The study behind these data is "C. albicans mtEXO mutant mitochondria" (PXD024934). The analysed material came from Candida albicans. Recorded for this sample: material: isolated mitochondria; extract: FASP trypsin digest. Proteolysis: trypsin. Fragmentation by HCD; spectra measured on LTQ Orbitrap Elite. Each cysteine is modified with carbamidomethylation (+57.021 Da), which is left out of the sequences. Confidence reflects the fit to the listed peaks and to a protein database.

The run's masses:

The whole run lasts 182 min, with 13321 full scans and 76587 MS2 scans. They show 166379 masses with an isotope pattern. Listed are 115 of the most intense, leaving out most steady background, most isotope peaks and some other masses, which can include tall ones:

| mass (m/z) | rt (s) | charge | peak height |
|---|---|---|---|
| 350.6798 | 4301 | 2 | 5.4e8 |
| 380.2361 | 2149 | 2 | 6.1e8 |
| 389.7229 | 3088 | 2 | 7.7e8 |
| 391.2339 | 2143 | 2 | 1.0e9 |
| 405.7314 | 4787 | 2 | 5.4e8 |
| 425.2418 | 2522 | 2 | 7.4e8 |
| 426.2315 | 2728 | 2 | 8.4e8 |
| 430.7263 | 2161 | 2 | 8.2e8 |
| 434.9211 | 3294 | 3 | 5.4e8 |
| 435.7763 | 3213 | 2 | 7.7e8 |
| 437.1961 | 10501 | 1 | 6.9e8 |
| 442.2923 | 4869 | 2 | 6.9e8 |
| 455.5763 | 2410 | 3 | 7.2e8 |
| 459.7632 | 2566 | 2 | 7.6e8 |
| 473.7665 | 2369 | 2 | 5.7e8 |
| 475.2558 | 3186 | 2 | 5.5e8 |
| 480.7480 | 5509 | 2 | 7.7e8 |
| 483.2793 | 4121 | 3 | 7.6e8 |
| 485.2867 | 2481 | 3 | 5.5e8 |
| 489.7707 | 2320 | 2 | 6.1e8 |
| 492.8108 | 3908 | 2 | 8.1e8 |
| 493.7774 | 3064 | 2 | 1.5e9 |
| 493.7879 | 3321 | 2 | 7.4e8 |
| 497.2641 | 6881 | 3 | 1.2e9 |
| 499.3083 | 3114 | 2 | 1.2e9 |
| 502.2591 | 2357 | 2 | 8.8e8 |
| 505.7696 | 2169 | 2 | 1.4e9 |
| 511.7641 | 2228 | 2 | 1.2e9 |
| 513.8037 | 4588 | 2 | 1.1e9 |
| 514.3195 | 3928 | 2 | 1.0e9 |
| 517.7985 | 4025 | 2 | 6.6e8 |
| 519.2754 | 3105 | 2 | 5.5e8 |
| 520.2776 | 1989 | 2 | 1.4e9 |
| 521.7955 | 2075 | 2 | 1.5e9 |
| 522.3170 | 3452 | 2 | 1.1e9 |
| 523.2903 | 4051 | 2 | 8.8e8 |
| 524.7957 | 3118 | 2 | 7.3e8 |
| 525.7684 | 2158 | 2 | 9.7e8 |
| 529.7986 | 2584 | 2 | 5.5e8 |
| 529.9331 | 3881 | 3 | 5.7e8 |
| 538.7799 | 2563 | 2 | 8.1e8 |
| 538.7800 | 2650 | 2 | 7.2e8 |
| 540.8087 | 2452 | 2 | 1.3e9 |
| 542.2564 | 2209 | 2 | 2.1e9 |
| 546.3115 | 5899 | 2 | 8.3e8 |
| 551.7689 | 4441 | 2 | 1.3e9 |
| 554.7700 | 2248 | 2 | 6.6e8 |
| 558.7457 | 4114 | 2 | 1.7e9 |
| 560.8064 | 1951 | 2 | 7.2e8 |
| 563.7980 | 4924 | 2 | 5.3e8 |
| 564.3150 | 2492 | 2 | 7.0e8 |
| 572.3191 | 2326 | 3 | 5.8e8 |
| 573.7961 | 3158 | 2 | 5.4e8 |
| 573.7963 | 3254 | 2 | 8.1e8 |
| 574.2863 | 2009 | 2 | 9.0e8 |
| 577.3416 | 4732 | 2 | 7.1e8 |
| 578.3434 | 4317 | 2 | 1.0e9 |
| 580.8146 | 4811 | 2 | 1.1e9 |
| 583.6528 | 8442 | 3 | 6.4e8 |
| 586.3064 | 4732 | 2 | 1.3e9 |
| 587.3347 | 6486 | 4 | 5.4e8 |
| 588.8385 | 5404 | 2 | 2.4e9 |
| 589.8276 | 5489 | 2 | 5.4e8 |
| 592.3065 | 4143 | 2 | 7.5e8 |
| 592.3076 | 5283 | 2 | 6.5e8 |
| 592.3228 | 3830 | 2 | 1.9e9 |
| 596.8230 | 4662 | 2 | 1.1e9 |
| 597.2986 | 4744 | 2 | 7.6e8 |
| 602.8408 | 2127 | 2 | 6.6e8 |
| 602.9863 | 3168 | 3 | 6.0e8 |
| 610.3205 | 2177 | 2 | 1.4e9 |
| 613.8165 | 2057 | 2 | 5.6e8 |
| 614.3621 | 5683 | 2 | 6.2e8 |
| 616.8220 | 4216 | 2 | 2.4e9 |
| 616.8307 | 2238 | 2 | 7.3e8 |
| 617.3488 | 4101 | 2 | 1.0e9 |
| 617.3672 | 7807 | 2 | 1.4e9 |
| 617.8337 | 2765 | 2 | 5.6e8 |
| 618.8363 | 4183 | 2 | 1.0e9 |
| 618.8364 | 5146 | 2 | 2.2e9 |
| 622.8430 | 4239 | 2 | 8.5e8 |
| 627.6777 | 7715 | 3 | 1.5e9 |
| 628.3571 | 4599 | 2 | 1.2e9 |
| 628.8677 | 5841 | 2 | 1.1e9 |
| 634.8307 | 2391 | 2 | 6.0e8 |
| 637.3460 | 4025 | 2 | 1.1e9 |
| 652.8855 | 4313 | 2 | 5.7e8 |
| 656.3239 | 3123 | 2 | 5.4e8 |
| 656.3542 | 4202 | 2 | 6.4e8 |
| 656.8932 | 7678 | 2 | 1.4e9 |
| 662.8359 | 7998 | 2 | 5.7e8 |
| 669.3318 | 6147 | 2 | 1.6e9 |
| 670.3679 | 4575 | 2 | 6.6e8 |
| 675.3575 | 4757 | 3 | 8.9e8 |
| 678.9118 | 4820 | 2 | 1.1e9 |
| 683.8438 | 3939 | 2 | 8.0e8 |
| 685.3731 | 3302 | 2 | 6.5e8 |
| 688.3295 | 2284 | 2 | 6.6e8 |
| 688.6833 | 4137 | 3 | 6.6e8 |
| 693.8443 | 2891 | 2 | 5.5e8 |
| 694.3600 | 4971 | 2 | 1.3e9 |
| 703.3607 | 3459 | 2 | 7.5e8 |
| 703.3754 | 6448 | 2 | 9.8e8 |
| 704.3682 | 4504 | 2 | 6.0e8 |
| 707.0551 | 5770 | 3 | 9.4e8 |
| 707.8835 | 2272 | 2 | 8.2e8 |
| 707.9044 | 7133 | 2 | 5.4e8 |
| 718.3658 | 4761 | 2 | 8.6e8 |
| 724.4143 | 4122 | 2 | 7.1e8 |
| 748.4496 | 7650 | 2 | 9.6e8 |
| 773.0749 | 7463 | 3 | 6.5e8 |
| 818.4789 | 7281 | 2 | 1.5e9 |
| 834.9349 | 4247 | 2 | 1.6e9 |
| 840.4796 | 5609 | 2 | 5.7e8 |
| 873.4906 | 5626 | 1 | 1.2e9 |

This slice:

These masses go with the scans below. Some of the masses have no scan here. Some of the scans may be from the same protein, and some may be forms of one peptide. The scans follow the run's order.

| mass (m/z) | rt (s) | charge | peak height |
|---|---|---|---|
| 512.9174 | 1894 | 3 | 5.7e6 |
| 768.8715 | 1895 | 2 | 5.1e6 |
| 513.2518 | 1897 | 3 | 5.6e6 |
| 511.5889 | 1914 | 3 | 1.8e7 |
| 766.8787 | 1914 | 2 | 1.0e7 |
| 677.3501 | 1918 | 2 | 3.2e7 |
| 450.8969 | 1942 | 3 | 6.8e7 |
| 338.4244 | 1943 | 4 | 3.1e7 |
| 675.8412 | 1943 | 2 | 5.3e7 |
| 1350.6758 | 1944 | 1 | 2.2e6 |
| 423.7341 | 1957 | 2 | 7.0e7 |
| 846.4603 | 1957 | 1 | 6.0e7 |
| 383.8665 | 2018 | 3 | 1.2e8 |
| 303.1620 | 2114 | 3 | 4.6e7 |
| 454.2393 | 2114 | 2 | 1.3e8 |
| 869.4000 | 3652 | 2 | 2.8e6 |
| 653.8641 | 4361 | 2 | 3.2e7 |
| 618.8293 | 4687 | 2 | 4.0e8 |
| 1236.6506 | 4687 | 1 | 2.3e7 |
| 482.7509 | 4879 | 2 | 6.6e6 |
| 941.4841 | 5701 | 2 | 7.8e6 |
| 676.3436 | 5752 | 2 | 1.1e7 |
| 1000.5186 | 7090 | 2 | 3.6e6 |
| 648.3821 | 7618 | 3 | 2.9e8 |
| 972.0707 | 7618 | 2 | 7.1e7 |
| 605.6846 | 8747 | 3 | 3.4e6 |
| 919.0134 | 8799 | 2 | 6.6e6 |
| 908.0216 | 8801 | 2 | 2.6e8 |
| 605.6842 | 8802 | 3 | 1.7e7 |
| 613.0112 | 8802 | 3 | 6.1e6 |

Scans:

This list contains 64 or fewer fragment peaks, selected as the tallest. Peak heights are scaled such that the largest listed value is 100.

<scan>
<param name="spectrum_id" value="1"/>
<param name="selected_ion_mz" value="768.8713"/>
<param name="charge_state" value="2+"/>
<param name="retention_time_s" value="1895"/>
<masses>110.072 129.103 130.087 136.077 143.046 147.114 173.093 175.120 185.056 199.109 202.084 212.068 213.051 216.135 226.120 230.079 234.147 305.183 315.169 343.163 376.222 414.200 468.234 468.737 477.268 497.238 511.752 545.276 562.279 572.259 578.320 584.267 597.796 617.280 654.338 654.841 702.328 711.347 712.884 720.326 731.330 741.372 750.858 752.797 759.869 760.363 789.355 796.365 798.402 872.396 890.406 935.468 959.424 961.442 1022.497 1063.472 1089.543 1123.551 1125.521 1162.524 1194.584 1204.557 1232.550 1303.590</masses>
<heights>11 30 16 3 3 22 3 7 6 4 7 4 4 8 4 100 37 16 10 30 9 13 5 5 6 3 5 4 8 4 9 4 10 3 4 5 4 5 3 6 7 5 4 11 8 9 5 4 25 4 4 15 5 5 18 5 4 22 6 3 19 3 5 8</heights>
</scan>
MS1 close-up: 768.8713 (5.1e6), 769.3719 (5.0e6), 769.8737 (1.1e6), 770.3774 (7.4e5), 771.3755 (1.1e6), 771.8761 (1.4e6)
Candidate: DNIATSHGYTTAASK - confident
From: Glutamyl-tRNA(Gln) amidotransferase subunit A, mitochondrial (HER2, Q5AK64)
What each peak is:
| m/z | ion |
|---|---|
| 110.072 | immonium H |
| 129.103 | y1-H2O |
| 130.087 | y1-NH3 |
| 136.077 | immonium Y |
| 147.114 | y1 |
| 173.093 | internal AT |
| 202.084 | a2 |
| 212.068 | b2-H2O |
| 213.051 | b2-NH3 |
| 216.135 | y2-H2O |
| 230.079 | b2 |
| 234.147 | y2 |
| 305.183 | y3 |
| 315.169 | a3 |
| 343.163 | b3 |
| 376.222 | y4 |
| 414.200 | b4 |
| 468.234 | y9++ |
| 468.737 | y9++ isotope |
| 477.268 | y5 |
| 497.238 | b5-H2O |
| 511.752 | y10++ |
| 562.279 | y11++ |
| 572.259 | b11-H2O++ |
| 578.320 | y6 |
| 584.267 | b6-H2O |
| 597.796 | y12++ |
| 654.338 | y13++ |
| 654.841 | y13++ isotope |
| 711.347 | y14++ |
| 741.372 | y7 |
| 759.869 | precursor-H2O++ |
| 760.363 | precursor-NH3++ |
| 796.365 | b8 |
| 798.402 | y8 |
| 935.468 | y9 |
| 959.424 | b9 |
| 1022.497 | y10 |
| 1123.551 | y11 |
| 1194.584 | y12 |
| 1232.550 | b12 |
| 1303.590 | b13 |

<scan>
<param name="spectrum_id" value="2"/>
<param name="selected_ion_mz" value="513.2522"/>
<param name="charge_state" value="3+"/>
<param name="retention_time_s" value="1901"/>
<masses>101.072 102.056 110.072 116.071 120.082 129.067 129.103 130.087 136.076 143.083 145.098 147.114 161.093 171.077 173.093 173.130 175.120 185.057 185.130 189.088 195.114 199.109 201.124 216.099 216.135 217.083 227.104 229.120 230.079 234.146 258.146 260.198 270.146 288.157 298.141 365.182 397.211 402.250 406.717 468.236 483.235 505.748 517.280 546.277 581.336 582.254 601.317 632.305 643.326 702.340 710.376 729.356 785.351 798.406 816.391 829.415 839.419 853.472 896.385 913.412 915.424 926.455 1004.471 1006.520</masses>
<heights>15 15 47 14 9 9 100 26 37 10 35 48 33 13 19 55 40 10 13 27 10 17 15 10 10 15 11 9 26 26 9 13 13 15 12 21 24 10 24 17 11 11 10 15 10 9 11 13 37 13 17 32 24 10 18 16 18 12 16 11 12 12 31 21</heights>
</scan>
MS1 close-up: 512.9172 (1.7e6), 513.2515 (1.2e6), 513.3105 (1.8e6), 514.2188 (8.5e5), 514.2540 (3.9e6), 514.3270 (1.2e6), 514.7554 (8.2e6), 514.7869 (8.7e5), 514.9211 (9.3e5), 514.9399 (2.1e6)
Candidate: DNIATSHGYTTAASK selected as M+1 - likely
From: Glutamyl-tRNA(Gln) amidotransferase subunit A, mitochondrial (HER2, Q5AK64), if the peptide is right
What each peak is:
| m/z | ion |
|---|---|
| 110.072 | immonium H |
| 129.103 | y1-H2O |
| 130.087 | y1-NH3 |
| 136.076 | immonium Y |
| 147.114 | y1 |
| 216.135 | y2-H2O |
| 230.079 | b2 |
| 234.146 | y2 |
| 288.157 | y3-NH3 |
| 468.236 | y9++ |
| 798.406 | y8 |

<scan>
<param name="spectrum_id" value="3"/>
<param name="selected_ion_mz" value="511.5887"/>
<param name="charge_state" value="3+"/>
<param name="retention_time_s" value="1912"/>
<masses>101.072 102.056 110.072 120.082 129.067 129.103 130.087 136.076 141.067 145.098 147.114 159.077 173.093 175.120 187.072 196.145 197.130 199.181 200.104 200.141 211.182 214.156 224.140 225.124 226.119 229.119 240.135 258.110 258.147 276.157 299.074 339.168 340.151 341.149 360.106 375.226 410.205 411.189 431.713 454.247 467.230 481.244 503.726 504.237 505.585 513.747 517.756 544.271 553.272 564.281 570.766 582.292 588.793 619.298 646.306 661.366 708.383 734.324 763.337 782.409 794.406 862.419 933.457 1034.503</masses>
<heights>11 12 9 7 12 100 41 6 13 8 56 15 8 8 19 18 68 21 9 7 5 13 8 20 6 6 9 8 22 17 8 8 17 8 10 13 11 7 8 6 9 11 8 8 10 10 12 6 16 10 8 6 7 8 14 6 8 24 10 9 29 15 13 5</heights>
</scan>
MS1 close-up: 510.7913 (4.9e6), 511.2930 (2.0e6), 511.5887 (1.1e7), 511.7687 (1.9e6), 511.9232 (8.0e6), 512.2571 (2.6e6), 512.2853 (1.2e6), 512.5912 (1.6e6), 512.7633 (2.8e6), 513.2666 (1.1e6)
Candidate: QLDAATAKDEDVEK - confident
From: Transaldolase (TAL1, Q5A017)
What each peak is:
| m/z | ion |
|---|---|
| 101.072 | a1 |
| 102.056 | immonium E |
| 129.103 | y1-H2O |
| 130.087 | y1-NH3 |
| 145.098 | internal AT-CO |
| 147.114 | y1 |
| 159.077 | internal DA-CO |
| 173.093 | internal AT |
| 187.072 | internal DA |
| 200.141 | internal AK |
| 214.156 | a2 |
| 224.140 | b2-H2O |
| 225.124 | b2-NH3 |
| 229.119 | internal LD |
| 258.110 | internal DAA |
| 258.147 | y2-H2O |
| 276.157 | y2 |
| 339.168 | b3-H2O |
| 340.151 | b3-NH3 |
| 360.106 | internal DED |
| 375.226 | y3 |
| 410.205 | b4-H2O |
| 411.189 | b4-NH3 |
| 431.713 | y7++ |
| 467.230 | y8++ |
| 481.244 | b5-H2O |
| 505.585 | precursor-H2O+++ |
| 513.747 | b10-NH3++ |
| 517.756 | y9++ |
| 544.271 | y10-H2O++ |
| 553.272 | y10++ |
| 570.766 | b11-H2O++ |
| 582.292 | b6-H2O |
| 588.793 | y11++ |
| 619.298 | y5 |
| 646.306 | y12++ |
| 734.324 | y6 |
| 782.409 | b8-NH3 |
| 862.419 | y7 |
| 933.457 | y8 |
| 1034.503 | y9 |

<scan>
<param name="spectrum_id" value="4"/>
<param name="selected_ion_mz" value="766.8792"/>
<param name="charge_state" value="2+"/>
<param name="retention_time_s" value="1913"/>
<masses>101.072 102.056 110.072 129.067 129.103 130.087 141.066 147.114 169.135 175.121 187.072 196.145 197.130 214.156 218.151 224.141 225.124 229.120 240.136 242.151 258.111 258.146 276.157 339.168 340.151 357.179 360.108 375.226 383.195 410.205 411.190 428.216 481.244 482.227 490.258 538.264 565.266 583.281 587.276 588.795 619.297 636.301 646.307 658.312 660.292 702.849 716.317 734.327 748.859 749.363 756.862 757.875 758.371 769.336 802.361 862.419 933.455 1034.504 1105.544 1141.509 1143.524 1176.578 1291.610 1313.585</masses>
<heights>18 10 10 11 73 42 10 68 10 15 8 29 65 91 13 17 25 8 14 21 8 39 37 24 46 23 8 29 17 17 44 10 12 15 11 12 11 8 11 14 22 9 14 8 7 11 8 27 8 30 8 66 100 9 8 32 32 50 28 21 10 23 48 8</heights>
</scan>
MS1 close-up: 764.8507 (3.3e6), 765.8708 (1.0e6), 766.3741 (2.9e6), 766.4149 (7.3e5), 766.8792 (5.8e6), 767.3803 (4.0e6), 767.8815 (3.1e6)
Same neutral mass as scan 3, in a different charge state and at about the same time. Shared peaks include that scan's y3, y5, y6, y7, y8, y9, y11++ and y12++.
Candidate: QLDAATAKDEDVEK - confident
From: Transaldolase (TAL1, Q5A017)
What each peak is:
| m/z | ion |
|---|---|
| 101.072 | a1 |
| 102.056 | immonium E |
| 129.103 | y1-H2O |
| 130.087 | y1-NH3 |
| 147.114 | y1 |
| 187.072 | internal DA |
| 214.156 | a2 |
| 224.141 | b2-H2O |
| 225.124 | b2-NH3 |
| 229.120 | internal LD |
| 242.151 | b2 |
| 258.111 | internal DAA |
| 258.146 | y2-H2O |
| 276.157 | y2 |
| 339.168 | b3-H2O |
| 340.151 | b3-NH3 |
| 357.179 | b3 |
| 360.108 | internal DED |
| 375.226 | y3 |
| 410.205 | b4-H2O |
| 411.190 | b4-NH3 |
| 428.216 | b4 |
| 481.244 | b5-H2O |
| 482.227 | b5-NH3 |
| 490.258 | y4 |
| 583.281 | b6-NH3 |
| 588.795 | y11++ |
| 619.297 | y5 |
| 646.307 | y12++ |
| 702.849 | y13++ |
| 716.317 | y6-H2O |
| 734.327 | y6 |
| 757.875 | precursor-H2O++ |
| 758.371 | precursor-NH3++ |
| 862.419 | y7 |
| 933.455 | y8 |
| 1034.504 | y9 |
| 1105.544 | y10 |
| 1141.509 | b11-NH3 |
| 1176.578 | y11 |
| 1291.610 | y12 |

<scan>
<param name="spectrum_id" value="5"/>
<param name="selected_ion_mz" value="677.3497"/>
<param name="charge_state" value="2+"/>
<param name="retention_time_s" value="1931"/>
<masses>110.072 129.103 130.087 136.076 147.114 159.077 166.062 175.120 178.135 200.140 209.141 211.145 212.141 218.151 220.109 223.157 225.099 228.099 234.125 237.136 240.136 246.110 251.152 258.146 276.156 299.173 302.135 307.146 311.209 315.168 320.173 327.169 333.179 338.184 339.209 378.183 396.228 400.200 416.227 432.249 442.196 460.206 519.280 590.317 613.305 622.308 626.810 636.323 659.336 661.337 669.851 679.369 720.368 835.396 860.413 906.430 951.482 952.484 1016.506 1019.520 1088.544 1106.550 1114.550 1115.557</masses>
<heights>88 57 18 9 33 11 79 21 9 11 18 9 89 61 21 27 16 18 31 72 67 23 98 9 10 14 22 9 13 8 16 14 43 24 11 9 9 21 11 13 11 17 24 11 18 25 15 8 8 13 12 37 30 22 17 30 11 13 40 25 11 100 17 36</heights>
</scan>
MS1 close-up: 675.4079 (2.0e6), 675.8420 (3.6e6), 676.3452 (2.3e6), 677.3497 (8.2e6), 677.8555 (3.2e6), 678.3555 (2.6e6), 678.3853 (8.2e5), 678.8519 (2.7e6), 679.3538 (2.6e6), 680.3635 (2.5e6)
Candidate: VHYFVDKADEK selected as M+3 - likely
From: NADH-cytochrome b5 reductase 2 (MCR1, Q59M70), if the peptide is right
What each peak is:
| m/z | ion |
|---|---|
| 110.072 | immonium H |
| 129.103 | y1-H2O |
| 130.087 | y1-NH3 |
| 136.076 | immonium Y |
| 147.114 | y1 |
| 209.141 | a2 |
| 237.136 | b2 |
| 258.146 | y2-H2O |
| 276.156 | y2 |
| 400.200 | b3 |
| 590.317 | y5 |
| 951.482 | y8 |
| 952.484 | y8 isotope |
| 1114.550 | y9 |
| 1115.557 | y9 isotope |

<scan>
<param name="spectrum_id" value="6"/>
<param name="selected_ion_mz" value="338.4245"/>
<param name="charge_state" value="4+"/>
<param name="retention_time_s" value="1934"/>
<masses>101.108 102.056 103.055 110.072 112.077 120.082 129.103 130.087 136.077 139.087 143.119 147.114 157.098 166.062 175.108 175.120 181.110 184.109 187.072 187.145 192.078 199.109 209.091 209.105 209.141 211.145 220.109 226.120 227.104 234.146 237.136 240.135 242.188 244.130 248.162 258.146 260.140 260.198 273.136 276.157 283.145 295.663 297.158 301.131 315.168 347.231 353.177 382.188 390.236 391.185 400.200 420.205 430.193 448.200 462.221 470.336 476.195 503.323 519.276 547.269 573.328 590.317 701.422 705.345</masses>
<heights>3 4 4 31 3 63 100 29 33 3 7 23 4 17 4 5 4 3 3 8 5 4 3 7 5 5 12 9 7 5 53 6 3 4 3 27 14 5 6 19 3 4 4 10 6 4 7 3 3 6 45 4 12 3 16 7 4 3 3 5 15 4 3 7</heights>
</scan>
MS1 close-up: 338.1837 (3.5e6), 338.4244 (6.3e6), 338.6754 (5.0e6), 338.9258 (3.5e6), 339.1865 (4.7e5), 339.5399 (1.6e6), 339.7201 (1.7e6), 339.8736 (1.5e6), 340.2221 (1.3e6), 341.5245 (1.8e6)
Candidate: VHYFVDKADEK - confident
From: NADH-cytochrome b5 reductase 2 (MCR1, Q59M70)
What each peak is:
| m/z | ion |
|---|---|
| 101.108 | immonium K |
| 102.056 | immonium E |
| 110.072 | immonium H |
| 120.082 | immonium F |
| 129.103 | y1-H2O |
| 130.087 | y1-NH3 |
| 136.077 | immonium Y |
| 147.114 | y1 |
| 187.072 | internal AD |
| 209.141 | a2 |
| 237.136 | b2 |
| 244.130 | internal DK |
| 258.146 | y2-H2O |
| 273.136 | internal HY-CO |
| 276.157 | y2 |
| 295.663 | y5++ |
| 297.158 | b7+++ |
| 301.131 | internal HY |
| 315.168 | internal DKA |
| 353.177 | y6++ |
| 382.188 | b3-H2O |
| 391.185 | y3 |
| 400.200 | b3 |
| 430.193 | internal DKAD |
| 448.200 | internal HYF |
| 462.221 | y4 |
| 519.276 | a4 |
| 547.269 | b4 |
| 590.317 | y5 |
| 705.345 | y6 |

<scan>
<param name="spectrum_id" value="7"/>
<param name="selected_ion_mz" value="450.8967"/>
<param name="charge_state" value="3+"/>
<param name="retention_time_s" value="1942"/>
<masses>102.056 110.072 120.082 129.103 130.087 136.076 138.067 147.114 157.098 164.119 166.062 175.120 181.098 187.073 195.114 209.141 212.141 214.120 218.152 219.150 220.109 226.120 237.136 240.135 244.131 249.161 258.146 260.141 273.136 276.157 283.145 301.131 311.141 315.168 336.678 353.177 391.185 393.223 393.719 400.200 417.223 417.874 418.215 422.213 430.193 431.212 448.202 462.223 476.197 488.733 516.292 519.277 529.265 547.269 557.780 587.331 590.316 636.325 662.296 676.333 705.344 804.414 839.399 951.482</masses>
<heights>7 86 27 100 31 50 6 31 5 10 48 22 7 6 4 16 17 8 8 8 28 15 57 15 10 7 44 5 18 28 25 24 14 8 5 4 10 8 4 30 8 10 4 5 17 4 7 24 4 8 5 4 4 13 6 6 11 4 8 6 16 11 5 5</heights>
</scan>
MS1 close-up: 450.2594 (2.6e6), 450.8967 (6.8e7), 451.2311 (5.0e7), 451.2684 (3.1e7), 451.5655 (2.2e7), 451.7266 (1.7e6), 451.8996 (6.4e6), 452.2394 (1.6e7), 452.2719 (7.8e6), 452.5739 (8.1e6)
The same neutral mass as scan 6, at another charge and at about the same time. The peaks in common include scan 6's b4, y1, y2, y3, y4, y5, y6 and y6++.
Candidate: VHYFVDKADEK - confident
From: NADH-cytochrome b5 reductase 2 (MCR1, Q59M70)
What each peak is:
| m/z | ion |
|---|---|
| 102.056 | immonium E |
| 110.072 | immonium H |
| 120.082 | immonium F |
| 129.103 | y1-H2O |
| 130.087 | y1-NH3 |
| 136.076 | immonium Y |
| 147.114 | y1 |
| 187.073 | internal AD |
| 209.141 | a2 |
| 237.136 | b2 |
| 244.131 | internal DK |
| 258.146 | y2-H2O |
| 273.136 | internal HY-CO |
| 276.157 | y2 |
| 283.145 | internal YF-CO |
| 301.131 | internal HY |
| 311.141 | internal YF |
| 315.168 | internal DKA |
| 353.177 | y6++ |
| 391.185 | y3 |
| 400.200 | b3 |
| 417.874 | y10+++ |
| 430.193 | internal DKAD |
| 448.202 | internal HYF |
| 462.223 | y4 |
| 519.277 | a4 |
| 529.265 | b4-H2O |
| 547.269 | b4 |
| 557.780 | y9++ |
| 590.316 | y5 |
| 705.344 | y6 |
| 804.414 | y7 |
| 951.482 | y8 |

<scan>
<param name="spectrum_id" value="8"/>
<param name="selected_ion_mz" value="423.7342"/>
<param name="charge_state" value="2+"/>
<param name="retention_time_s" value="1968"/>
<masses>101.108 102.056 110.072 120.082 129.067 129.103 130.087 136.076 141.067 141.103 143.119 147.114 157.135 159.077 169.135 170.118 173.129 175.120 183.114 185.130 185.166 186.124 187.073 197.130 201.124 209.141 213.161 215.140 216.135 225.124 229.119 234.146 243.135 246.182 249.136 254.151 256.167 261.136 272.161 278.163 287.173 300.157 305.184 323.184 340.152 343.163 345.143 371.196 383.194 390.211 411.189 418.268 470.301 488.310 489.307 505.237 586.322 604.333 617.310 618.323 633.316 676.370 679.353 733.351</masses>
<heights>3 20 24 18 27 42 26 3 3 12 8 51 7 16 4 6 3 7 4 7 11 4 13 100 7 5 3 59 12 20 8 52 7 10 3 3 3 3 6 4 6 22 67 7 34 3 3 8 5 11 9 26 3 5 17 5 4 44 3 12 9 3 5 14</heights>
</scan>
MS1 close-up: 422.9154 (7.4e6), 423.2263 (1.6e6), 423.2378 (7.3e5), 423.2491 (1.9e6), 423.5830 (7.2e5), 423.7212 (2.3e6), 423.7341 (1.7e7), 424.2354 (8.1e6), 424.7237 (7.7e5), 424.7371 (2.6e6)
Candidate: EIDAIASK - confident
From: NADH-cytochrome b5 reductase 2 (MCR1, Q59M70)
What each peak is:
| m/z | ion |
|---|---|
| 101.108 | immonium K |
| 102.056 | a1 |
| 129.103 | y1-H2O |
| 130.087 | y1-NH3 |
| 141.067 | internal AS-H2O |
| 147.114 | y1 |
| 157.135 | internal AI-CO |
| 159.077 | internal AS |
| 185.130 | internal AI |
| 187.073 | internal DA |
| 201.124 | y4-NH3++ |
| 215.140 | a2 |
| 216.135 | y2-H2O |
| 225.124 | b2-H2O |
| 229.119 | internal ID |
| 234.146 | y2 |
| 243.135 | b2 |
| 254.151 | internal IAS-H2O |
| 256.167 | internal AIA |
| 272.161 | internal IAS |
| 287.173 | y3-H2O |
| 300.157 | internal IDA |
| 305.184 | y3 |
| 340.152 | b3-H2O |
| 371.196 | internal DAIA |
| 411.189 | b4-H2O |
| 418.268 | y4 |
| 489.307 | y5 |
| 586.322 | y6-H2O |
| 604.333 | y6 |

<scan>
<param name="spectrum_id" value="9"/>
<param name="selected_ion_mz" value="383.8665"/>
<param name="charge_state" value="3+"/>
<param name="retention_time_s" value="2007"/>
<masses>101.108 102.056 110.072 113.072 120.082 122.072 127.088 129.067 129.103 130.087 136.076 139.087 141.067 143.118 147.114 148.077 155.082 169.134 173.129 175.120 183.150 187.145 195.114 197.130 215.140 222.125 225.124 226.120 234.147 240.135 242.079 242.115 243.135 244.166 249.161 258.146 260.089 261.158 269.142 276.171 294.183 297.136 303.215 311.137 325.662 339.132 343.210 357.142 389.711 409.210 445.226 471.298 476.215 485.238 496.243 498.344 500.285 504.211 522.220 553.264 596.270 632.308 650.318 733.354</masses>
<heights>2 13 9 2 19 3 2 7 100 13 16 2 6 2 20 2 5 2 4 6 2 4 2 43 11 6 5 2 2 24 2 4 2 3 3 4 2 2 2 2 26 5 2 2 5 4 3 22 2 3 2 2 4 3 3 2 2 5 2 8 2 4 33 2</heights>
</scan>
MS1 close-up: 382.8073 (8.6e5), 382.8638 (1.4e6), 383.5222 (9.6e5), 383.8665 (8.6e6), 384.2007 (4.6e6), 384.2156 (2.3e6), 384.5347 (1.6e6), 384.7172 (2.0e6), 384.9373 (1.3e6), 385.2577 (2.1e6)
Candidate: ELEKPGSDFK - confident
From: NADH-cytochrome b5 reductase 2 (MCR1, Q59M70)
What each peak is:
| m/z | ion |
|---|---|
| 101.108 | immonium K |
| 102.056 | a1 |
| 120.082 | immonium F |
| 129.103 | y1-H2O |
| 130.087 | y1-NH3 |
| 147.114 | y1 |
| 215.140 | a2 |
| 225.124 | b2-H2O |
| 242.079 | internal GSD-H2O |
| 242.115 | internal PGS |
| 243.135 | b2 |
| 260.089 | internal GSD |
| 276.171 | y2-H2O |
| 294.183 | y2 |
| 325.662 | y6++ |
| 357.142 | internal PGSD |
| 389.711 | y7++ |
| 409.210 | y3 |
| 445.226 | y8-H2O++ |
| 496.243 | y4 |
| 504.211 | internal PGSDF |
| 553.264 | y5 |
| 632.308 | y6-H2O |
| 650.318 | y6 |

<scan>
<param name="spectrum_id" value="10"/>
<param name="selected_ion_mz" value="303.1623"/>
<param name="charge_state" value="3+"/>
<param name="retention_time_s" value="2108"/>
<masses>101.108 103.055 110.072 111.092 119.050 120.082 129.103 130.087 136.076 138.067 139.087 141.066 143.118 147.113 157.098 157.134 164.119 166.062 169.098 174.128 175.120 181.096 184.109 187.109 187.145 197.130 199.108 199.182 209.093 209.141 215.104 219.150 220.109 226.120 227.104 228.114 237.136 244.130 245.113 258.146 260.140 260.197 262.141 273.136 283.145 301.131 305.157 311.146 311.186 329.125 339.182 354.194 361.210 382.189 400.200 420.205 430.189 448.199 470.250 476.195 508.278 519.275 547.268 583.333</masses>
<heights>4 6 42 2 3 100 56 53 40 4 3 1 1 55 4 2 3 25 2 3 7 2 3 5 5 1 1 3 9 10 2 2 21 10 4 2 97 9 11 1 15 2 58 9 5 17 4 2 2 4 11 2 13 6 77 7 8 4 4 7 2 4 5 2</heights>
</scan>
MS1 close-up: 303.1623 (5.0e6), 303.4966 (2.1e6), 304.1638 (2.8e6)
Against scan 7, the neutral mass is about 443.20 Da lighter. The peaks in common include scan 7's b2, b3, b4 and y1. Moved by the same mass: scan 7's y6 to 262.141 (y2 here), y7 to 361.210 (y3 here), y8 to 508.278 (y4 here).
Candidate: VHYFVDK - confident
From: NADH-cytochrome b5 reductase 2 (MCR1, Q59M70)
What each peak is:
| m/z | ion |
|---|---|
| 101.108 | immonium K |
| 110.072 | immonium H |
| 120.082 | immonium F |
| 129.103 | y1-H2O |
| 130.087 | y1-NH3 |
| 136.076 | immonium Y |
| 147.113 | y1 |
| 187.109 | internal VD-CO |
| 209.141 | a2 |
| 215.104 | internal VD |
| 237.136 | b2 |
| 244.130 | y2-H2O |
| 245.113 | y2-NH3 |
| 262.141 | y2 |
| 273.136 | internal HY-CO |
| 301.131 | internal HY |
| 361.210 | y3 |
| 382.189 | b3-H2O |
| 400.200 | b3 |
| 448.199 | internal HYF |
| 508.278 | y4 |
| 519.275 | a4 |
| 547.268 | b4 |

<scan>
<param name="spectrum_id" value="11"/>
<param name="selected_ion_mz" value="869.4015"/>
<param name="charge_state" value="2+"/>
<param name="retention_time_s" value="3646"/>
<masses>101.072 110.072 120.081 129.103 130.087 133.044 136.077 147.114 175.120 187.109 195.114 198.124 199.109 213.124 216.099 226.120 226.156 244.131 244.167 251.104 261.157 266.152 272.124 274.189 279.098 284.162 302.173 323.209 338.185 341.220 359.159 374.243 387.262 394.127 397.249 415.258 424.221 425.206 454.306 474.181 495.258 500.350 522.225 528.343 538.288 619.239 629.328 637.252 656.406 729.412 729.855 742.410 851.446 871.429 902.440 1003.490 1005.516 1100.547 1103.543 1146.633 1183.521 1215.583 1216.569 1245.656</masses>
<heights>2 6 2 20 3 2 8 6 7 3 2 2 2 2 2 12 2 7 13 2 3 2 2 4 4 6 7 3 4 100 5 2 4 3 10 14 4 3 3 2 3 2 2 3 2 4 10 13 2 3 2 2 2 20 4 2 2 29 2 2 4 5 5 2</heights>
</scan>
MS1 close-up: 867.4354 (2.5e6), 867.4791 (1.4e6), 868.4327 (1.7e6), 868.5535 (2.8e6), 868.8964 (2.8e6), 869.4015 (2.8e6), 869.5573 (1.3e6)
Candidate: YDDKDPTCLPEEVR selected as M+1 - confident
From: Glutamyl-tRNA(Gln) amidotransferase subunit A, mitochondrial (HER2, Q5AK64)
What each peak is:
| m/z | ion |
|---|---|
| 133.044 | immonium C(cam) |
| 136.077 | immonium Y |
| 175.120 | y1 |
| 251.104 | a2 |
| 274.189 | y2 |
| 279.098 | b2 |
| 359.159 | internal DDK |
| 394.127 | b3 |
| 522.225 | b4 |
| 619.239 | b5-H2O |
| 629.328 | y5 |
| 637.252 | b5 |
| 729.855 | y12++ |
| 742.410 | y6 |
| 902.440 | y7 |
| 1003.490 | y8 |
| 1100.547 | y9 |
| 1215.583 | y10 |

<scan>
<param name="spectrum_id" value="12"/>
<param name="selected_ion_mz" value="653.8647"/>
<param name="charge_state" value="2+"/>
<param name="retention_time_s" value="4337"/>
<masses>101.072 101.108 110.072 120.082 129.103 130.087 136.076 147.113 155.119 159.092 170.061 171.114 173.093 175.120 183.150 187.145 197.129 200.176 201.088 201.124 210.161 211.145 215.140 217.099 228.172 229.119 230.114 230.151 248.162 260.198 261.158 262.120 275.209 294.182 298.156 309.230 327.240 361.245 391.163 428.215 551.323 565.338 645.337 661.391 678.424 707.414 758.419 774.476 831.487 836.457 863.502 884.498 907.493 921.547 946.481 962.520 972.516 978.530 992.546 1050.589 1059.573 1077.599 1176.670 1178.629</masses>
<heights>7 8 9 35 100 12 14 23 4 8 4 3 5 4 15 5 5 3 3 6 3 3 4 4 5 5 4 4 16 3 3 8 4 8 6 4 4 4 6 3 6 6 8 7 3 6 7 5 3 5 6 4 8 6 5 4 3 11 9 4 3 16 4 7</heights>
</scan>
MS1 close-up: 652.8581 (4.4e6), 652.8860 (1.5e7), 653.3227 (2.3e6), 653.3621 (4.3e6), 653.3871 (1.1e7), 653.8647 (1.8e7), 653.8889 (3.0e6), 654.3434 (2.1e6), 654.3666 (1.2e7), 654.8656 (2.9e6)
Candidate: KWEGQIGFITK - confident
From: NADH-cytochrome b5 reductase 2 (MCR1, Q59M70)
What each peak is:
| m/z | ion |
|---|---|
| 101.072 | immonium Q |
| 101.108 | a1 |
| 120.082 | immonium F |
| 129.103 | y1-H2O |
| 130.087 | y1-NH3 |
| 147.113 | y1 |
| 159.092 | immonium W |
| 230.151 | y2-H2O |
| 248.162 | y2 |
| 298.156 | b2-NH3 |
| 361.245 | y3 |
| 428.215 | internal EGQI |
| 565.338 | y5 |
| 661.391 | y6-NH3 |
| 678.424 | y6 |
| 863.502 | y8 |
| 946.481 | b8 |
| 992.546 | y9 |
| 1059.573 | b9 |
| 1178.629 | y10 |
Probably co-isolated: KVVAAEGVGSLFK (2+), giving b2 228.172, y2 294.182, b3 327.240, y5 551.323, y7 707.414, y8 836.457, y9 907.493, y10 978.530, y11 1077.599, y12 1176.670

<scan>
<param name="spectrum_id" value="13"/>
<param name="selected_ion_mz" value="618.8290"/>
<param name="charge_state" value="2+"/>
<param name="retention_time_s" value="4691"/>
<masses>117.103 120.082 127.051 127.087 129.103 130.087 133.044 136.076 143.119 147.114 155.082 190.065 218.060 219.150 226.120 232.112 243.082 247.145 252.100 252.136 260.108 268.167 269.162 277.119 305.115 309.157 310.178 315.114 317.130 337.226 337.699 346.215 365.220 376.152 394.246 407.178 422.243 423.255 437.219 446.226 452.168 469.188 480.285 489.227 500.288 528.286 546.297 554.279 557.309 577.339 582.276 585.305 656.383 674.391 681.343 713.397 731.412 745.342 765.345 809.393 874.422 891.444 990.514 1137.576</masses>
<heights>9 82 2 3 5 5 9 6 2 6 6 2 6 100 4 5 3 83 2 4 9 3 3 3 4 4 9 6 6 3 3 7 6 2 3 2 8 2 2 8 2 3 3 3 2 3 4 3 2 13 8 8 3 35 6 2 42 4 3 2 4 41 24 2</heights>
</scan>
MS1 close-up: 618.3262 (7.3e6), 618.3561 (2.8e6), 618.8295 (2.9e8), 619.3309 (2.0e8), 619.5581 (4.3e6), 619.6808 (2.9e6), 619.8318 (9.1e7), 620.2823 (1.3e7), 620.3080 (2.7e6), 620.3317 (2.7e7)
Candidate: VFVCGPPGLYK - confident
From: NADH-cytochrome b5 reductase 2 (MCR1, Q59M70)
What each peak is:
| m/z | ion |
|---|---|
| 120.082 | immonium F |
| 127.087 | internal GP-CO |
| 129.103 | y1-H2O |
| 130.087 | y1-NH3 |
| 133.044 | immonium C(cam) |
| 136.076 | immonium Y |
| 147.114 | y1 |
| 155.082 | internal GP |
| 190.065 | internal CG-CO |
| 218.060 | internal CG |
| 219.150 | a2 |
| 232.112 | internal VC-CO |
| 247.145 | b2 |
| 252.136 | internal GPP |
| 260.108 | internal VC |
| 268.167 | internal PGL |
| 309.157 | internal GPPG |
| 310.178 | y2 |
| 315.114 | internal CGP |
| 317.130 | internal VCG |
| 337.699 | y6++ |
| 346.215 | b3 |
| 365.220 | internal PPGL |
| 407.178 | internal FVC |
| 446.226 | y8++ |
| 480.285 | y4 |
| 528.286 | internal PPGLY |
| 577.339 | y5 |
| 674.391 | y6 |
| 731.412 | y7 |
| 874.422 | y8-NH3 |
| 891.444 | y8 |
| 990.514 | y9 |
| 1137.576 | y10 |

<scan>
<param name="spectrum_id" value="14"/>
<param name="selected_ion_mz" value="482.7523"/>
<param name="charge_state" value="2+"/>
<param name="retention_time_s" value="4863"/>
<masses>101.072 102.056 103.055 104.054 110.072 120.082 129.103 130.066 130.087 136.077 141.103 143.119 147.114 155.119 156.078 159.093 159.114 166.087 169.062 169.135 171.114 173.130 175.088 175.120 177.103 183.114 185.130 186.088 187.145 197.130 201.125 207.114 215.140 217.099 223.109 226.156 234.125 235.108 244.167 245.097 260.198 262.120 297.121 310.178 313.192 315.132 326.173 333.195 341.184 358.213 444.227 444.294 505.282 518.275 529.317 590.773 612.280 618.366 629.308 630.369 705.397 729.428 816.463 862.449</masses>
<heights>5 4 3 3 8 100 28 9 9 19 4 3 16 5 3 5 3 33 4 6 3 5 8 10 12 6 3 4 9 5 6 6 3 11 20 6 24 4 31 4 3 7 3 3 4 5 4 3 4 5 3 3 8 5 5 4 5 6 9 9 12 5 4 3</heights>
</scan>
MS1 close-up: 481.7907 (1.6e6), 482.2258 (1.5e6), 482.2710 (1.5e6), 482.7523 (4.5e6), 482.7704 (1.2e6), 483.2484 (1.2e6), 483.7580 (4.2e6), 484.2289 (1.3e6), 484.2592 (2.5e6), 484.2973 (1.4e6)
Candidate: KWEGQIGF - probable
From: NADH-cytochrome b5 reductase 2 (MCR1, Q59M70)
What each peak is:
| m/z | ion |
|---|---|
| 101.072 | immonium Q |
| 102.056 | immonium E |
| 120.082 | immonium F |
| 159.093 | immonium W |
| 166.087 | y1 |
| 223.109 | y2 |
| 297.121 | internal EGQ-H2O |
| 315.132 | internal EGQ |
| 444.227 | b3 |
| 612.280 | b5-NH3 |
| 629.308 | b5 |

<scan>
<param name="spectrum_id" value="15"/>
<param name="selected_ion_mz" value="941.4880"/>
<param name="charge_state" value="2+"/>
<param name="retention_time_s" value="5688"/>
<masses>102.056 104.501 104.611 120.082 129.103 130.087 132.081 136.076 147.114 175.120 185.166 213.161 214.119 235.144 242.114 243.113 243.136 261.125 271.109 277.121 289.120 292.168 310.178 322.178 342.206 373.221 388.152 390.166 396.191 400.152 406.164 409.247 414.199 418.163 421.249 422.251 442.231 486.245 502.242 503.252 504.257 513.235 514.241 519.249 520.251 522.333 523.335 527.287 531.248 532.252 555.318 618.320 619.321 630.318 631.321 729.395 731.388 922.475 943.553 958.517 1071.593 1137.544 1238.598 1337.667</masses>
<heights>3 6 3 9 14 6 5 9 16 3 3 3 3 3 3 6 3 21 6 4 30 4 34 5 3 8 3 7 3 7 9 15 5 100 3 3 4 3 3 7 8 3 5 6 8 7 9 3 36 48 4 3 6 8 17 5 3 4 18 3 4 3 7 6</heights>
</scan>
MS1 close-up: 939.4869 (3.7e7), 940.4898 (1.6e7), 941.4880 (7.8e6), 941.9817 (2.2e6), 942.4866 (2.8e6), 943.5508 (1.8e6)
Candidate: ATGTTIVTDTGEFEQIAK - possible
From: Transaldolase (TAL1, Q5A017), if the peptide is right
What each peak is:
| m/z | ion |
|---|---|
| 102.056 | immonium E |
| 120.082 | immonium F |
| 129.103 | y1-H2O |
| 130.087 | y1-NH3 |
| 147.114 | y1 |
| 414.199 | b5-H2O |
| 503.252 | y9-NH3++ |
| 527.287 | b6-H2O |
| 1137.544 | y10 |
| 1238.598 | y11 |
| 1337.667 | y12 |

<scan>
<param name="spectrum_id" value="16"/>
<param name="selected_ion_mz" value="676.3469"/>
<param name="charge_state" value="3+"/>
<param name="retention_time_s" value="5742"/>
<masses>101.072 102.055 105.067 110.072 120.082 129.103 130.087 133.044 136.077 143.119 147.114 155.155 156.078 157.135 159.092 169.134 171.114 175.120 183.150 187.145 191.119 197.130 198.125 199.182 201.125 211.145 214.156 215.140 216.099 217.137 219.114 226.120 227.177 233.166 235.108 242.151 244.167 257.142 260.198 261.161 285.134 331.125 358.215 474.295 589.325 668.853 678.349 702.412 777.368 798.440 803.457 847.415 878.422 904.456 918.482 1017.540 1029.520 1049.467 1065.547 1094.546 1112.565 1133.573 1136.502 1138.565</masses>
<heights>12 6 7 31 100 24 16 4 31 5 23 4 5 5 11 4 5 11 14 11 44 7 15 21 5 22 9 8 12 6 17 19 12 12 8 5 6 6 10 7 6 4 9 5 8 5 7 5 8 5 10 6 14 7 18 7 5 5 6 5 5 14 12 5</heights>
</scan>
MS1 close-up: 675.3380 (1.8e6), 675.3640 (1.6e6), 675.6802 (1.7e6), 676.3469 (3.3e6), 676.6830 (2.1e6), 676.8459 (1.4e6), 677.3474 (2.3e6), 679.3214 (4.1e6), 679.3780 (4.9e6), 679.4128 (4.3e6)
Candidate: ILLGNYTLSSDSGDHYLR selected as M+3 - likely
From: Glutamyl-tRNA(Gln) amidotransferase subunit A, mitochondrial (HER2, Q5AK64), if the peptide is right
What each peak is:
| m/z | ion |
|---|---|
| 110.072 | immonium H |
| 136.077 | immonium Y |
| 175.120 | y1 |
| 199.182 | a2 |
| 227.177 | b2 |
| 847.415 | y7 |
| 1049.467 | y9 |
| 1136.502 | y10 |

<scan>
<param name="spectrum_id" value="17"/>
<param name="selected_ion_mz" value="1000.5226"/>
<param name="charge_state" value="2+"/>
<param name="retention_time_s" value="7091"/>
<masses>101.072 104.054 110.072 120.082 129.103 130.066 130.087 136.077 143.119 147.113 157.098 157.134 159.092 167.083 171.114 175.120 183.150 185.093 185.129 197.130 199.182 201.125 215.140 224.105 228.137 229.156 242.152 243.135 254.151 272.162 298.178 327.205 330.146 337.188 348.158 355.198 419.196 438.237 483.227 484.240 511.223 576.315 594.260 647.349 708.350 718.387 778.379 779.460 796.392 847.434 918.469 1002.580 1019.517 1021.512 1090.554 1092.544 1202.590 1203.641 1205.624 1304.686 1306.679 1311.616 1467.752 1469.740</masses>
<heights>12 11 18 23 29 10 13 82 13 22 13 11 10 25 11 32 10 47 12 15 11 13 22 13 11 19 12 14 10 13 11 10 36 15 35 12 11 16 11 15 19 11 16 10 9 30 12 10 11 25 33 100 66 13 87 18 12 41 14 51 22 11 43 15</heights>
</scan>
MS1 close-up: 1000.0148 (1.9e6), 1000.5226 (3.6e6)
Candidate: ALPSYYTLATAEAASNLSR selected as M+1 - probable; or ALSPYYTLATAEAASNLSR selected as M+1 - unlikely
These differ by one swap of neighbours.
From: Glutamyl-tRNA(Gln) amidotransferase subunit A, mitochondrial (HER2, Q5AK64)
What each peak is, assuming the first:
| m/z | ion |
|---|---|
| 136.077 | immonium Y |
| 157.134 | a2 |
| 175.120 | y1 |
| 185.129 | b2 |
| 298.178 | internal LPS |
| 330.146 | internal PSY-H2O |
| 348.158 | internal PSY |
| 511.223 | internal PSYY |
| 576.315 | y5 |
| 647.349 | y6 |
| 718.387 | y7 |
| 778.379 | b7-H2O |
| 796.392 | b7 |
| 847.434 | y8 |
| 918.469 | y9 |
| 1019.517 | y10 |
| 1090.554 | y11 |
| 1203.641 | y12 |
| 1304.686 | y13 |
| 1467.752 | y14 |

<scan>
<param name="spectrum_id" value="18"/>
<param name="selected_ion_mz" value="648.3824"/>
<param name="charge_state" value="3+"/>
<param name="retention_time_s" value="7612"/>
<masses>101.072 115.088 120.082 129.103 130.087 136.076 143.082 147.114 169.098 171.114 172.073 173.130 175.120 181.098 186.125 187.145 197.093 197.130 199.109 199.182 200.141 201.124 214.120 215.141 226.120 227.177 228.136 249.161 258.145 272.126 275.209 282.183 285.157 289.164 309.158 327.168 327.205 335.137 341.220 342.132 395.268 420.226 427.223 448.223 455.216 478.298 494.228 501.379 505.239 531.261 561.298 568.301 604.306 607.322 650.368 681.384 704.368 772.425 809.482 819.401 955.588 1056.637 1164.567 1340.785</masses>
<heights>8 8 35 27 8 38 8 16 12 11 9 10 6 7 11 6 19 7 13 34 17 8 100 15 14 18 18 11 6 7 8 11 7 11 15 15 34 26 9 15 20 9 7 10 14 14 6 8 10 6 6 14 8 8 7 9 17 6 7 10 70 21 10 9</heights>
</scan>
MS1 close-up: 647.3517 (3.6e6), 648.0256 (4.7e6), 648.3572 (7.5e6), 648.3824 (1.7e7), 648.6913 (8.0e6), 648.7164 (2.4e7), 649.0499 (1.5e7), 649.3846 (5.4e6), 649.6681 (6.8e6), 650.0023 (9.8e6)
Candidate: VNLIYGNLTPEDILLKK - confident
From: NADH-cytochrome b5 reductase 2 (MCR1, Q59M70)
What each peak is:
| m/z | ion |
|---|---|
| 129.103 | y1-H2O |
| 130.087 | y1-NH3 |
| 136.076 | immonium Y |
| 147.114 | y1 |
| 186.125 | a2 |
| 197.093 | b2-NH3 |
| 214.120 | b2 |
| 275.209 | y2 |
| 285.157 | internal GNL |
| 327.205 | b3 |
| 335.137 | internal YGN |
| 341.220 | internal NLI |
| 342.132 | internal PED |
| 448.223 | internal IYGN |
| 455.216 | internal PEDI |
| 478.298 | y8++ |
| 501.379 | y4 |
| 568.301 | internal PEDIL |
| 681.384 | internal PEDILL |
| 955.588 | y8 |
| 1056.637 | y9 |
| 1340.785 | y12 |

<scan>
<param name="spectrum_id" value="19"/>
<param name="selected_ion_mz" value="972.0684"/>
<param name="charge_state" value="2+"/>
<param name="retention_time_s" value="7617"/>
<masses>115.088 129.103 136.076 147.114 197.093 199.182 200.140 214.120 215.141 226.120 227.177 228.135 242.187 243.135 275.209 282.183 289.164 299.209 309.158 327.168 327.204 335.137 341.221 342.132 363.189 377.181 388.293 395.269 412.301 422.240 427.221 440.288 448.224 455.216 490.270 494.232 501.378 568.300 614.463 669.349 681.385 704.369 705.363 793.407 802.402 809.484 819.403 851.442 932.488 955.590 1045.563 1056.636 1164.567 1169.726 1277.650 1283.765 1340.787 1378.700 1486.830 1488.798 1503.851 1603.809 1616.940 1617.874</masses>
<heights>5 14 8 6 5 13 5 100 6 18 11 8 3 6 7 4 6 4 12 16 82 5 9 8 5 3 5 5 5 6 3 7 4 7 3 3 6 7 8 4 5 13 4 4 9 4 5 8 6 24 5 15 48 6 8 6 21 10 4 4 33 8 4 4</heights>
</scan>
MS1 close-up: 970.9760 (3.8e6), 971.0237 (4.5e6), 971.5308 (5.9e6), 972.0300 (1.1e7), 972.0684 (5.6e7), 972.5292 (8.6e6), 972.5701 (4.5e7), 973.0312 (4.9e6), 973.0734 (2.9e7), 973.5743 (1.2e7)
The same neutral mass as scan 18, in a different charge state and at about the same time. Shared peaks include scan 18's b2, b3, y1, y2, y4, y8, y9 and y12.
Candidate: VNLIYGNLTPEDILLKK - confident
From: NADH-cytochrome b5 reductase 2 (MCR1, Q59M70)
What each peak is:
| m/z | ion |
|---|---|
| 129.103 | y1-H2O |
| 136.076 | immonium Y |
| 147.114 | y1 |
| 197.093 | b2-NH3 |
| 199.182 | internal LI-CO |
| 200.140 | internal NL-CO |
| 214.120 | b2 |
| 215.141 | internal LT |
| 227.177 | internal LI |
| 228.135 | internal NL |
| 242.187 | internal LK |
| 275.209 | y2 |
| 299.209 | a3 |
| 327.204 | b3 |
| 335.137 | internal YGN |
| 341.221 | internal NLI |
| 342.132 | internal PED |
| 388.293 | y3 |
| 440.288 | b4 |
| 448.224 | internal IYGN |
| 455.216 | internal PEDI |
| 501.378 | y4 |
| 568.300 | internal PEDIL |
| 614.463 | y5 |
| 681.385 | internal PEDILL |
| 955.590 | y8 |
| 1056.636 | y9 |
| 1169.726 | y10 |
| 1283.765 | y11 |
| 1340.787 | y12 |
| 1486.830 | y13-NH3 |
| 1503.851 | y13 |
| 1616.940 | y14 |

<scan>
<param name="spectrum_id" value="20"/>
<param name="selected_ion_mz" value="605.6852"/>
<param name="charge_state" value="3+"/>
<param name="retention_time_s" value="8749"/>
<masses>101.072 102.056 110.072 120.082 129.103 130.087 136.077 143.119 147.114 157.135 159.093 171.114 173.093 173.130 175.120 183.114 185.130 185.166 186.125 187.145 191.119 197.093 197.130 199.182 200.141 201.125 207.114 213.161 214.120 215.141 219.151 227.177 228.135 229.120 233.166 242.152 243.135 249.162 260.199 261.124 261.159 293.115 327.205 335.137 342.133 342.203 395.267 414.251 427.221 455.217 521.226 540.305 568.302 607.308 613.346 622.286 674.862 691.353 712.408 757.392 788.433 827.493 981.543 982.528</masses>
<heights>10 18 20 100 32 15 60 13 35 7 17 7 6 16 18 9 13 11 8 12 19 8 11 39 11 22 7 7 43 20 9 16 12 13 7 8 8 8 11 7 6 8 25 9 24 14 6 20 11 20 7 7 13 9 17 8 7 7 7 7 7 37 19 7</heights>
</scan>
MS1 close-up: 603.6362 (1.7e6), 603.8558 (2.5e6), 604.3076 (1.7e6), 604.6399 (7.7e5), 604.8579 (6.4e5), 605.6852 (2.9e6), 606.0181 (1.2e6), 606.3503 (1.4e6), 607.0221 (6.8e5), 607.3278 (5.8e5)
Compared with scan 19, this peptide measures about 128.09 Da lighter. The peaks in common include scan 19's b2, b3 and y1. Shifted by that mass: scan 19's y3 to 260.199 (y2 here), y8 to 827.493 (y7 here).
Candidate: VNLIYGNLTPEDILLK - probable
From: NADH-cytochrome b5 reductase 2 (MCR1, Q59M70)
What each peak is:
| m/z | ion |
|---|---|
| 102.056 | immonium E |
| 129.103 | y1-H2O |
| 130.087 | y1-NH3 |
| 136.077 | immonium Y |
| 147.114 | y1 |
| 186.125 | a2 |
| 187.145 | y3++ |
| 197.093 | b2-NH3 |
| 214.120 | b2 |
| 260.199 | y2 |
| 327.205 | b3 |
| 335.137 | internal YGN |
| 342.133 | internal PED |
| 342.203 | internal DIL |
| 414.251 | y7++ |
| 455.217 | internal PEDI |
| 568.302 | internal PEDIL |
| 757.392 | b7-NH3 |
| 827.493 | y7 |

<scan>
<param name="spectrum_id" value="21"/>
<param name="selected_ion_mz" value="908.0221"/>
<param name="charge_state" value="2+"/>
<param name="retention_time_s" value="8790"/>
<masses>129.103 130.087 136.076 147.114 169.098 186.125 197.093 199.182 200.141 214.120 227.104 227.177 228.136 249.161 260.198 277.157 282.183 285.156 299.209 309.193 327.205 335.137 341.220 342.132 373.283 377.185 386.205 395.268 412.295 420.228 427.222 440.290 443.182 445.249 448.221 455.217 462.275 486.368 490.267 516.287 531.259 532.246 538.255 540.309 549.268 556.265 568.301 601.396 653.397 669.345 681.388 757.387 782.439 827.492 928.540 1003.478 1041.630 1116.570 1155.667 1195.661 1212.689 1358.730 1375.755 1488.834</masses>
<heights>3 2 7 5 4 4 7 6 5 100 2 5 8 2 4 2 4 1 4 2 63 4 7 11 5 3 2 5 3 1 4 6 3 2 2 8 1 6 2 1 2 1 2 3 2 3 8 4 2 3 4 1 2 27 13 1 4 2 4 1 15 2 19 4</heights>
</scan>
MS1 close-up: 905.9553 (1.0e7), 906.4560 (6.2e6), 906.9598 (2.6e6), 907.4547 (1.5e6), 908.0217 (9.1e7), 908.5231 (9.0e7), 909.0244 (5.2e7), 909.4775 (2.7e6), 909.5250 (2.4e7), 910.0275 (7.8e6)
The same neutral mass as scan 20, in a different charge state. Shared peaks include that scan's b2, b3, y1, y2 and y7.
Candidate: VNLIYGNLTPEDILLK - confident
From: NADH-cytochrome b5 reductase 2 (MCR1, Q59M70)
What each peak is:
| m/z | ion |
|---|---|
| 129.103 | y1-H2O |
| 130.087 | y1-NH3 |
| 136.076 | immonium Y |
| 147.114 | y1 |
| 186.125 | a2 |
| 197.093 | b2-NH3 |
| 199.182 | internal LI-CO |
| 200.141 | internal NL-CO |
| 214.120 | b2 |
| 227.104 | internal PE |
| 227.177 | internal LI |
| 228.136 | internal NL |
| 249.161 | internal IY-CO |
| 260.198 | y2 |
| 277.157 | internal IY |
| 285.156 | internal GNL |
| 299.209 | a3 |
| 309.193 | b3-H2O |
| 327.205 | b3 |
| 335.137 | internal YGN |
| 341.220 | internal NLI |
| 342.132 | internal PED |
| 373.283 | y3 |
| 386.205 | internal GNLT |
| 412.295 | a4 |
| 440.290 | b4 |
| 443.182 | internal TPED |
| 448.221 | internal IYGN |
| 455.217 | internal PEDI |
| 486.368 | y4 |
| 568.301 | internal PEDIL |
| 601.396 | y5 |
| 681.388 | internal PEDILL |
| 757.387 | b7-NH3 |
| 827.492 | y7 |
| 928.540 | y8 |
| 1041.630 | y9 |
| 1155.667 | y10 |
| 1195.661 | y11-NH3 |
| 1212.689 | y11 |
| 1358.730 | y12-NH3 |
| 1375.755 | y12 |
| 1488.834 | y13 |

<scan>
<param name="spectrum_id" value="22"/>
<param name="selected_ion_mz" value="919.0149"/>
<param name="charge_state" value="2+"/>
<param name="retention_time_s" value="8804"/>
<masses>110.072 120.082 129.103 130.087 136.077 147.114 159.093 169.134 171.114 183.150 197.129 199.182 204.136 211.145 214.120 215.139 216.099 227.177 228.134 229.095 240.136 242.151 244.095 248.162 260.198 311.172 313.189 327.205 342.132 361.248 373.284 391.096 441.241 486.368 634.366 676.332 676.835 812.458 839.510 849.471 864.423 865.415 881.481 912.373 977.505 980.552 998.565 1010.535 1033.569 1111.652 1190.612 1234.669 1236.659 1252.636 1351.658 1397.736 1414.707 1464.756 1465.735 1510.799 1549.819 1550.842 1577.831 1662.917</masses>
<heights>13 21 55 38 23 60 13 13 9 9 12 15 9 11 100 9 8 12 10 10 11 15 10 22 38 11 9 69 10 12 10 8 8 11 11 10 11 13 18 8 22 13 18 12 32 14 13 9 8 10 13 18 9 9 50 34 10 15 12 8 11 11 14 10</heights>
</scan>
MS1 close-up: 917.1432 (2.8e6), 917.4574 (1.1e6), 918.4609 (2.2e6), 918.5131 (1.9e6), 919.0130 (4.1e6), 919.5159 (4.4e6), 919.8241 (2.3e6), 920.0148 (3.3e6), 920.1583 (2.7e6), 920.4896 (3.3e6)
Compared with scan 20, the neutral mass is about 21.98 Da heavier. The peaks in common include that scan's b2, b3, y1 and y2. Moved by the same mass: that scan's y7 to 849.471.
Candidate: VNLIYGNLTPEDILLK and a sodium ion in place of a proton (+21.982 Da), position not fixed by the fragments - probable
From: NADH-cytochrome b5 reductase 2 (MCR1, Q59M70)
What each peak is:
| m/z | ion |
|---|---|
| 129.103 | y1-H2O |
| 130.087 | y1-NH3 |
| 136.077 | immonium Y |
| 147.114 | y1 |
| 197.129 | internal LT-H2O |
| 199.182 | internal LI-CO |
| 214.120 | b2 |
| 215.139 | internal LT |
| 227.177 | internal LI |
| 228.134 | internal NL |
| 260.198 | y2 |
| 327.205 | b3 |
| 373.284 | y3 |
| 486.368 | y4 |
| 812.458 | y14++ |
| 849.471 | y7 |
| 1234.669 | y11 |
| 1351.658 | b12 |
| 1397.736 | y12 |
| 1464.756 | b13 |
| 1577.831 | b14 |

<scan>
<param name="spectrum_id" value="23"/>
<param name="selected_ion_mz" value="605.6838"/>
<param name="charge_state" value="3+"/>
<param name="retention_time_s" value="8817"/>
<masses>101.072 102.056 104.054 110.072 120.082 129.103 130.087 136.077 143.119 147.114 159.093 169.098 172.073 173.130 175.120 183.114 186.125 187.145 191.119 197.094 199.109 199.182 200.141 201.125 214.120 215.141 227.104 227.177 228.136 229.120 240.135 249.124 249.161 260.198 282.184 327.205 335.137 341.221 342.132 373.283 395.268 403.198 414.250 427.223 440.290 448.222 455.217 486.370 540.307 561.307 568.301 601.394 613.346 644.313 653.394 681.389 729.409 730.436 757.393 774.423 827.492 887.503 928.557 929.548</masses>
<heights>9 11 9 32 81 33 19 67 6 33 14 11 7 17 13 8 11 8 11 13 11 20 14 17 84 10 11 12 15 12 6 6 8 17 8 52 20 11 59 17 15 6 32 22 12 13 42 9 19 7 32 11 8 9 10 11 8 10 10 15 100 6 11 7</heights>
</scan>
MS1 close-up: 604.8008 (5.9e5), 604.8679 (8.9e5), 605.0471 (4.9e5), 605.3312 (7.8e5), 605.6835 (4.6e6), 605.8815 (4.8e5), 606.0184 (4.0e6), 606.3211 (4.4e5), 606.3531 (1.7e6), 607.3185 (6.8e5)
Same neutral mass as scan 21, at another charge and at about the same time. Recurring here: scan 21's b3, b4, y1, y2, y3, y4, y5 and y7.
Candidate: VNLIYGNLTPEDILLK - confident
From: NADH-cytochrome b5 reductase 2 (MCR1, Q59M70)
What each peak is:
| m/z | ion |
|---|---|
| 102.056 | immonium E |
| 129.103 | y1-H2O |
| 130.087 | y1-NH3 |
| 136.077 | immonium Y |
| 147.114 | y1 |
| 172.073 | internal GN |
| 186.125 | a2 |
| 187.145 | y3++ |
| 197.094 | b2-NH3 |
| 199.109 | internal TP |
| 199.182 | internal LI-CO |
| 200.141 | internal NL-CO |
| 201.125 | internal DI-CO |
| 214.120 | b2 |
| 215.141 | internal LT |
| 227.104 | internal PE |
| 227.177 | internal LI |
| 228.136 | internal NL |
| 229.120 | internal DI |
| 260.198 | y2 |
| 327.205 | b3 |
| 335.137 | internal YGN |
| 341.221 | internal NLI |
| 342.132 | internal PED |
| 373.283 | y3 |
| 414.250 | y7++ |
| 440.290 | b4 |
| 448.222 | internal IYGN |
| 455.217 | internal PEDI |
| 486.370 | y4 |
| 568.301 | internal PEDIL |
| 601.394 | y5 |
| 681.389 | internal PEDILL |
| 730.436 | y6 |
| 757.393 | b7-NH3 |
| 774.423 | b7 |
| 827.492 | y7 |
| 887.503 | b8 |

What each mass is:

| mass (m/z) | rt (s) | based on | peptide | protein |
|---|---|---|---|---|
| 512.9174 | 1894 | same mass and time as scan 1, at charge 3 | DNIATSHGYTTAASK | HER2 |
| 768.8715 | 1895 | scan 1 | DNIATSHGYTTAASK | HER2 |
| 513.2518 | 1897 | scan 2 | DNIATSHGYTTAASK selected as M+1 (uncertain) | HER2, if the peptide is right |
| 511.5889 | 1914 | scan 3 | QLDAATAKDEDVEK | TAL1 |
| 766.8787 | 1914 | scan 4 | QLDAATAKDEDVEK | TAL1 |
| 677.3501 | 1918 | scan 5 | VHYFVDKADEK selected as M+3 (uncertain) | MCR1, if the peptide is right |
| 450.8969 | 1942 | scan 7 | VHYFVDKADEK | MCR1 |
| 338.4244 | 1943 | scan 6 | VHYFVDKADEK | MCR1 |
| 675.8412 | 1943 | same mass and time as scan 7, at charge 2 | VHYFVDKADEK | MCR1 |
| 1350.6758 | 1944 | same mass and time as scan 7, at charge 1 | VHYFVDKADEK | MCR1 |
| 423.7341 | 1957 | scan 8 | EIDAIASK | MCR1 |
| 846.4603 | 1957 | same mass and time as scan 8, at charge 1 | EIDAIASK | MCR1 |
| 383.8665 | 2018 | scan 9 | ELEKPGSDFK | MCR1 |
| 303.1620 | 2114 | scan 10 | VHYFVDK | MCR1 |
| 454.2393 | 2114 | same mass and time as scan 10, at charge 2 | VHYFVDK | MCR1 |
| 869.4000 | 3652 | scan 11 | YDDKDPTCLPEEVR selected as M+1 | HER2 |
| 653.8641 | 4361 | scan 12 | KWEGQIGFITK | MCR1 |
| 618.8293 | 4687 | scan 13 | VFVCGPPGLYK | MCR1 |
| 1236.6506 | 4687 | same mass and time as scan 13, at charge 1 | VFVCGPPGLYK | MCR1 |
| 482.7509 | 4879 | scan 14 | KWEGQIGF | MCR1 |
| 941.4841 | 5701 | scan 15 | ATGTTIVTDTGEFEQIAK (uncertain) | TAL1, if the peptide is right |
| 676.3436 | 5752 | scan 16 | ILLGNYTLSSDSGDHYLR selected as M+3 (uncertain) | HER2, if the peptide is right |
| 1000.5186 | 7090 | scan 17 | ALPSYYTLATAEAASNLSR selected as M+1 | HER2 |
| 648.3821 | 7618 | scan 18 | VNLIYGNLTPEDILLKK | MCR1 |
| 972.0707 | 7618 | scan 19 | VNLIYGNLTPEDILLKK | MCR1 |
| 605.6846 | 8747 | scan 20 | VNLIYGNLTPEDILLK | MCR1 |
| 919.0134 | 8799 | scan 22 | VNLIYGNLTPEDILLK plus a sodium ion in place of a proton (+21.982 Da), site not determined | MCR1 |
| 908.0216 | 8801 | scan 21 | VNLIYGNLTPEDILLK | MCR1 |
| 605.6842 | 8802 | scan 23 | VNLIYGNLTPEDILLK | MCR1 |
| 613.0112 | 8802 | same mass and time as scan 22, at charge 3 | VNLIYGNLTPEDILLK + a sodium ion in place of a proton (+21.982 Da) (site open) | MCR1 |

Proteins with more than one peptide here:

- Scans 1, 11 and 17: 3 peptides of Glutamyl-tRNA(Gln) amidotransferase subunit A, mitochondrial (HER2, Q5AK64). These scans cover residues 48-62, 201-214 and 271-289 of its 450 residues. Scans 2 and 16 may belong here too.
- Scans 6, 7, 8, 9, 10, 12, 13, 14, 18, 19, 20, 21, 22 and 23: 9 peptides of NADH-cytochrome b5 reductase 2 (MCR1, Q59M70). These scans cover residues 191-215, 222-243 and 249-269 of its 301 residues. Scan 5 may belong here too.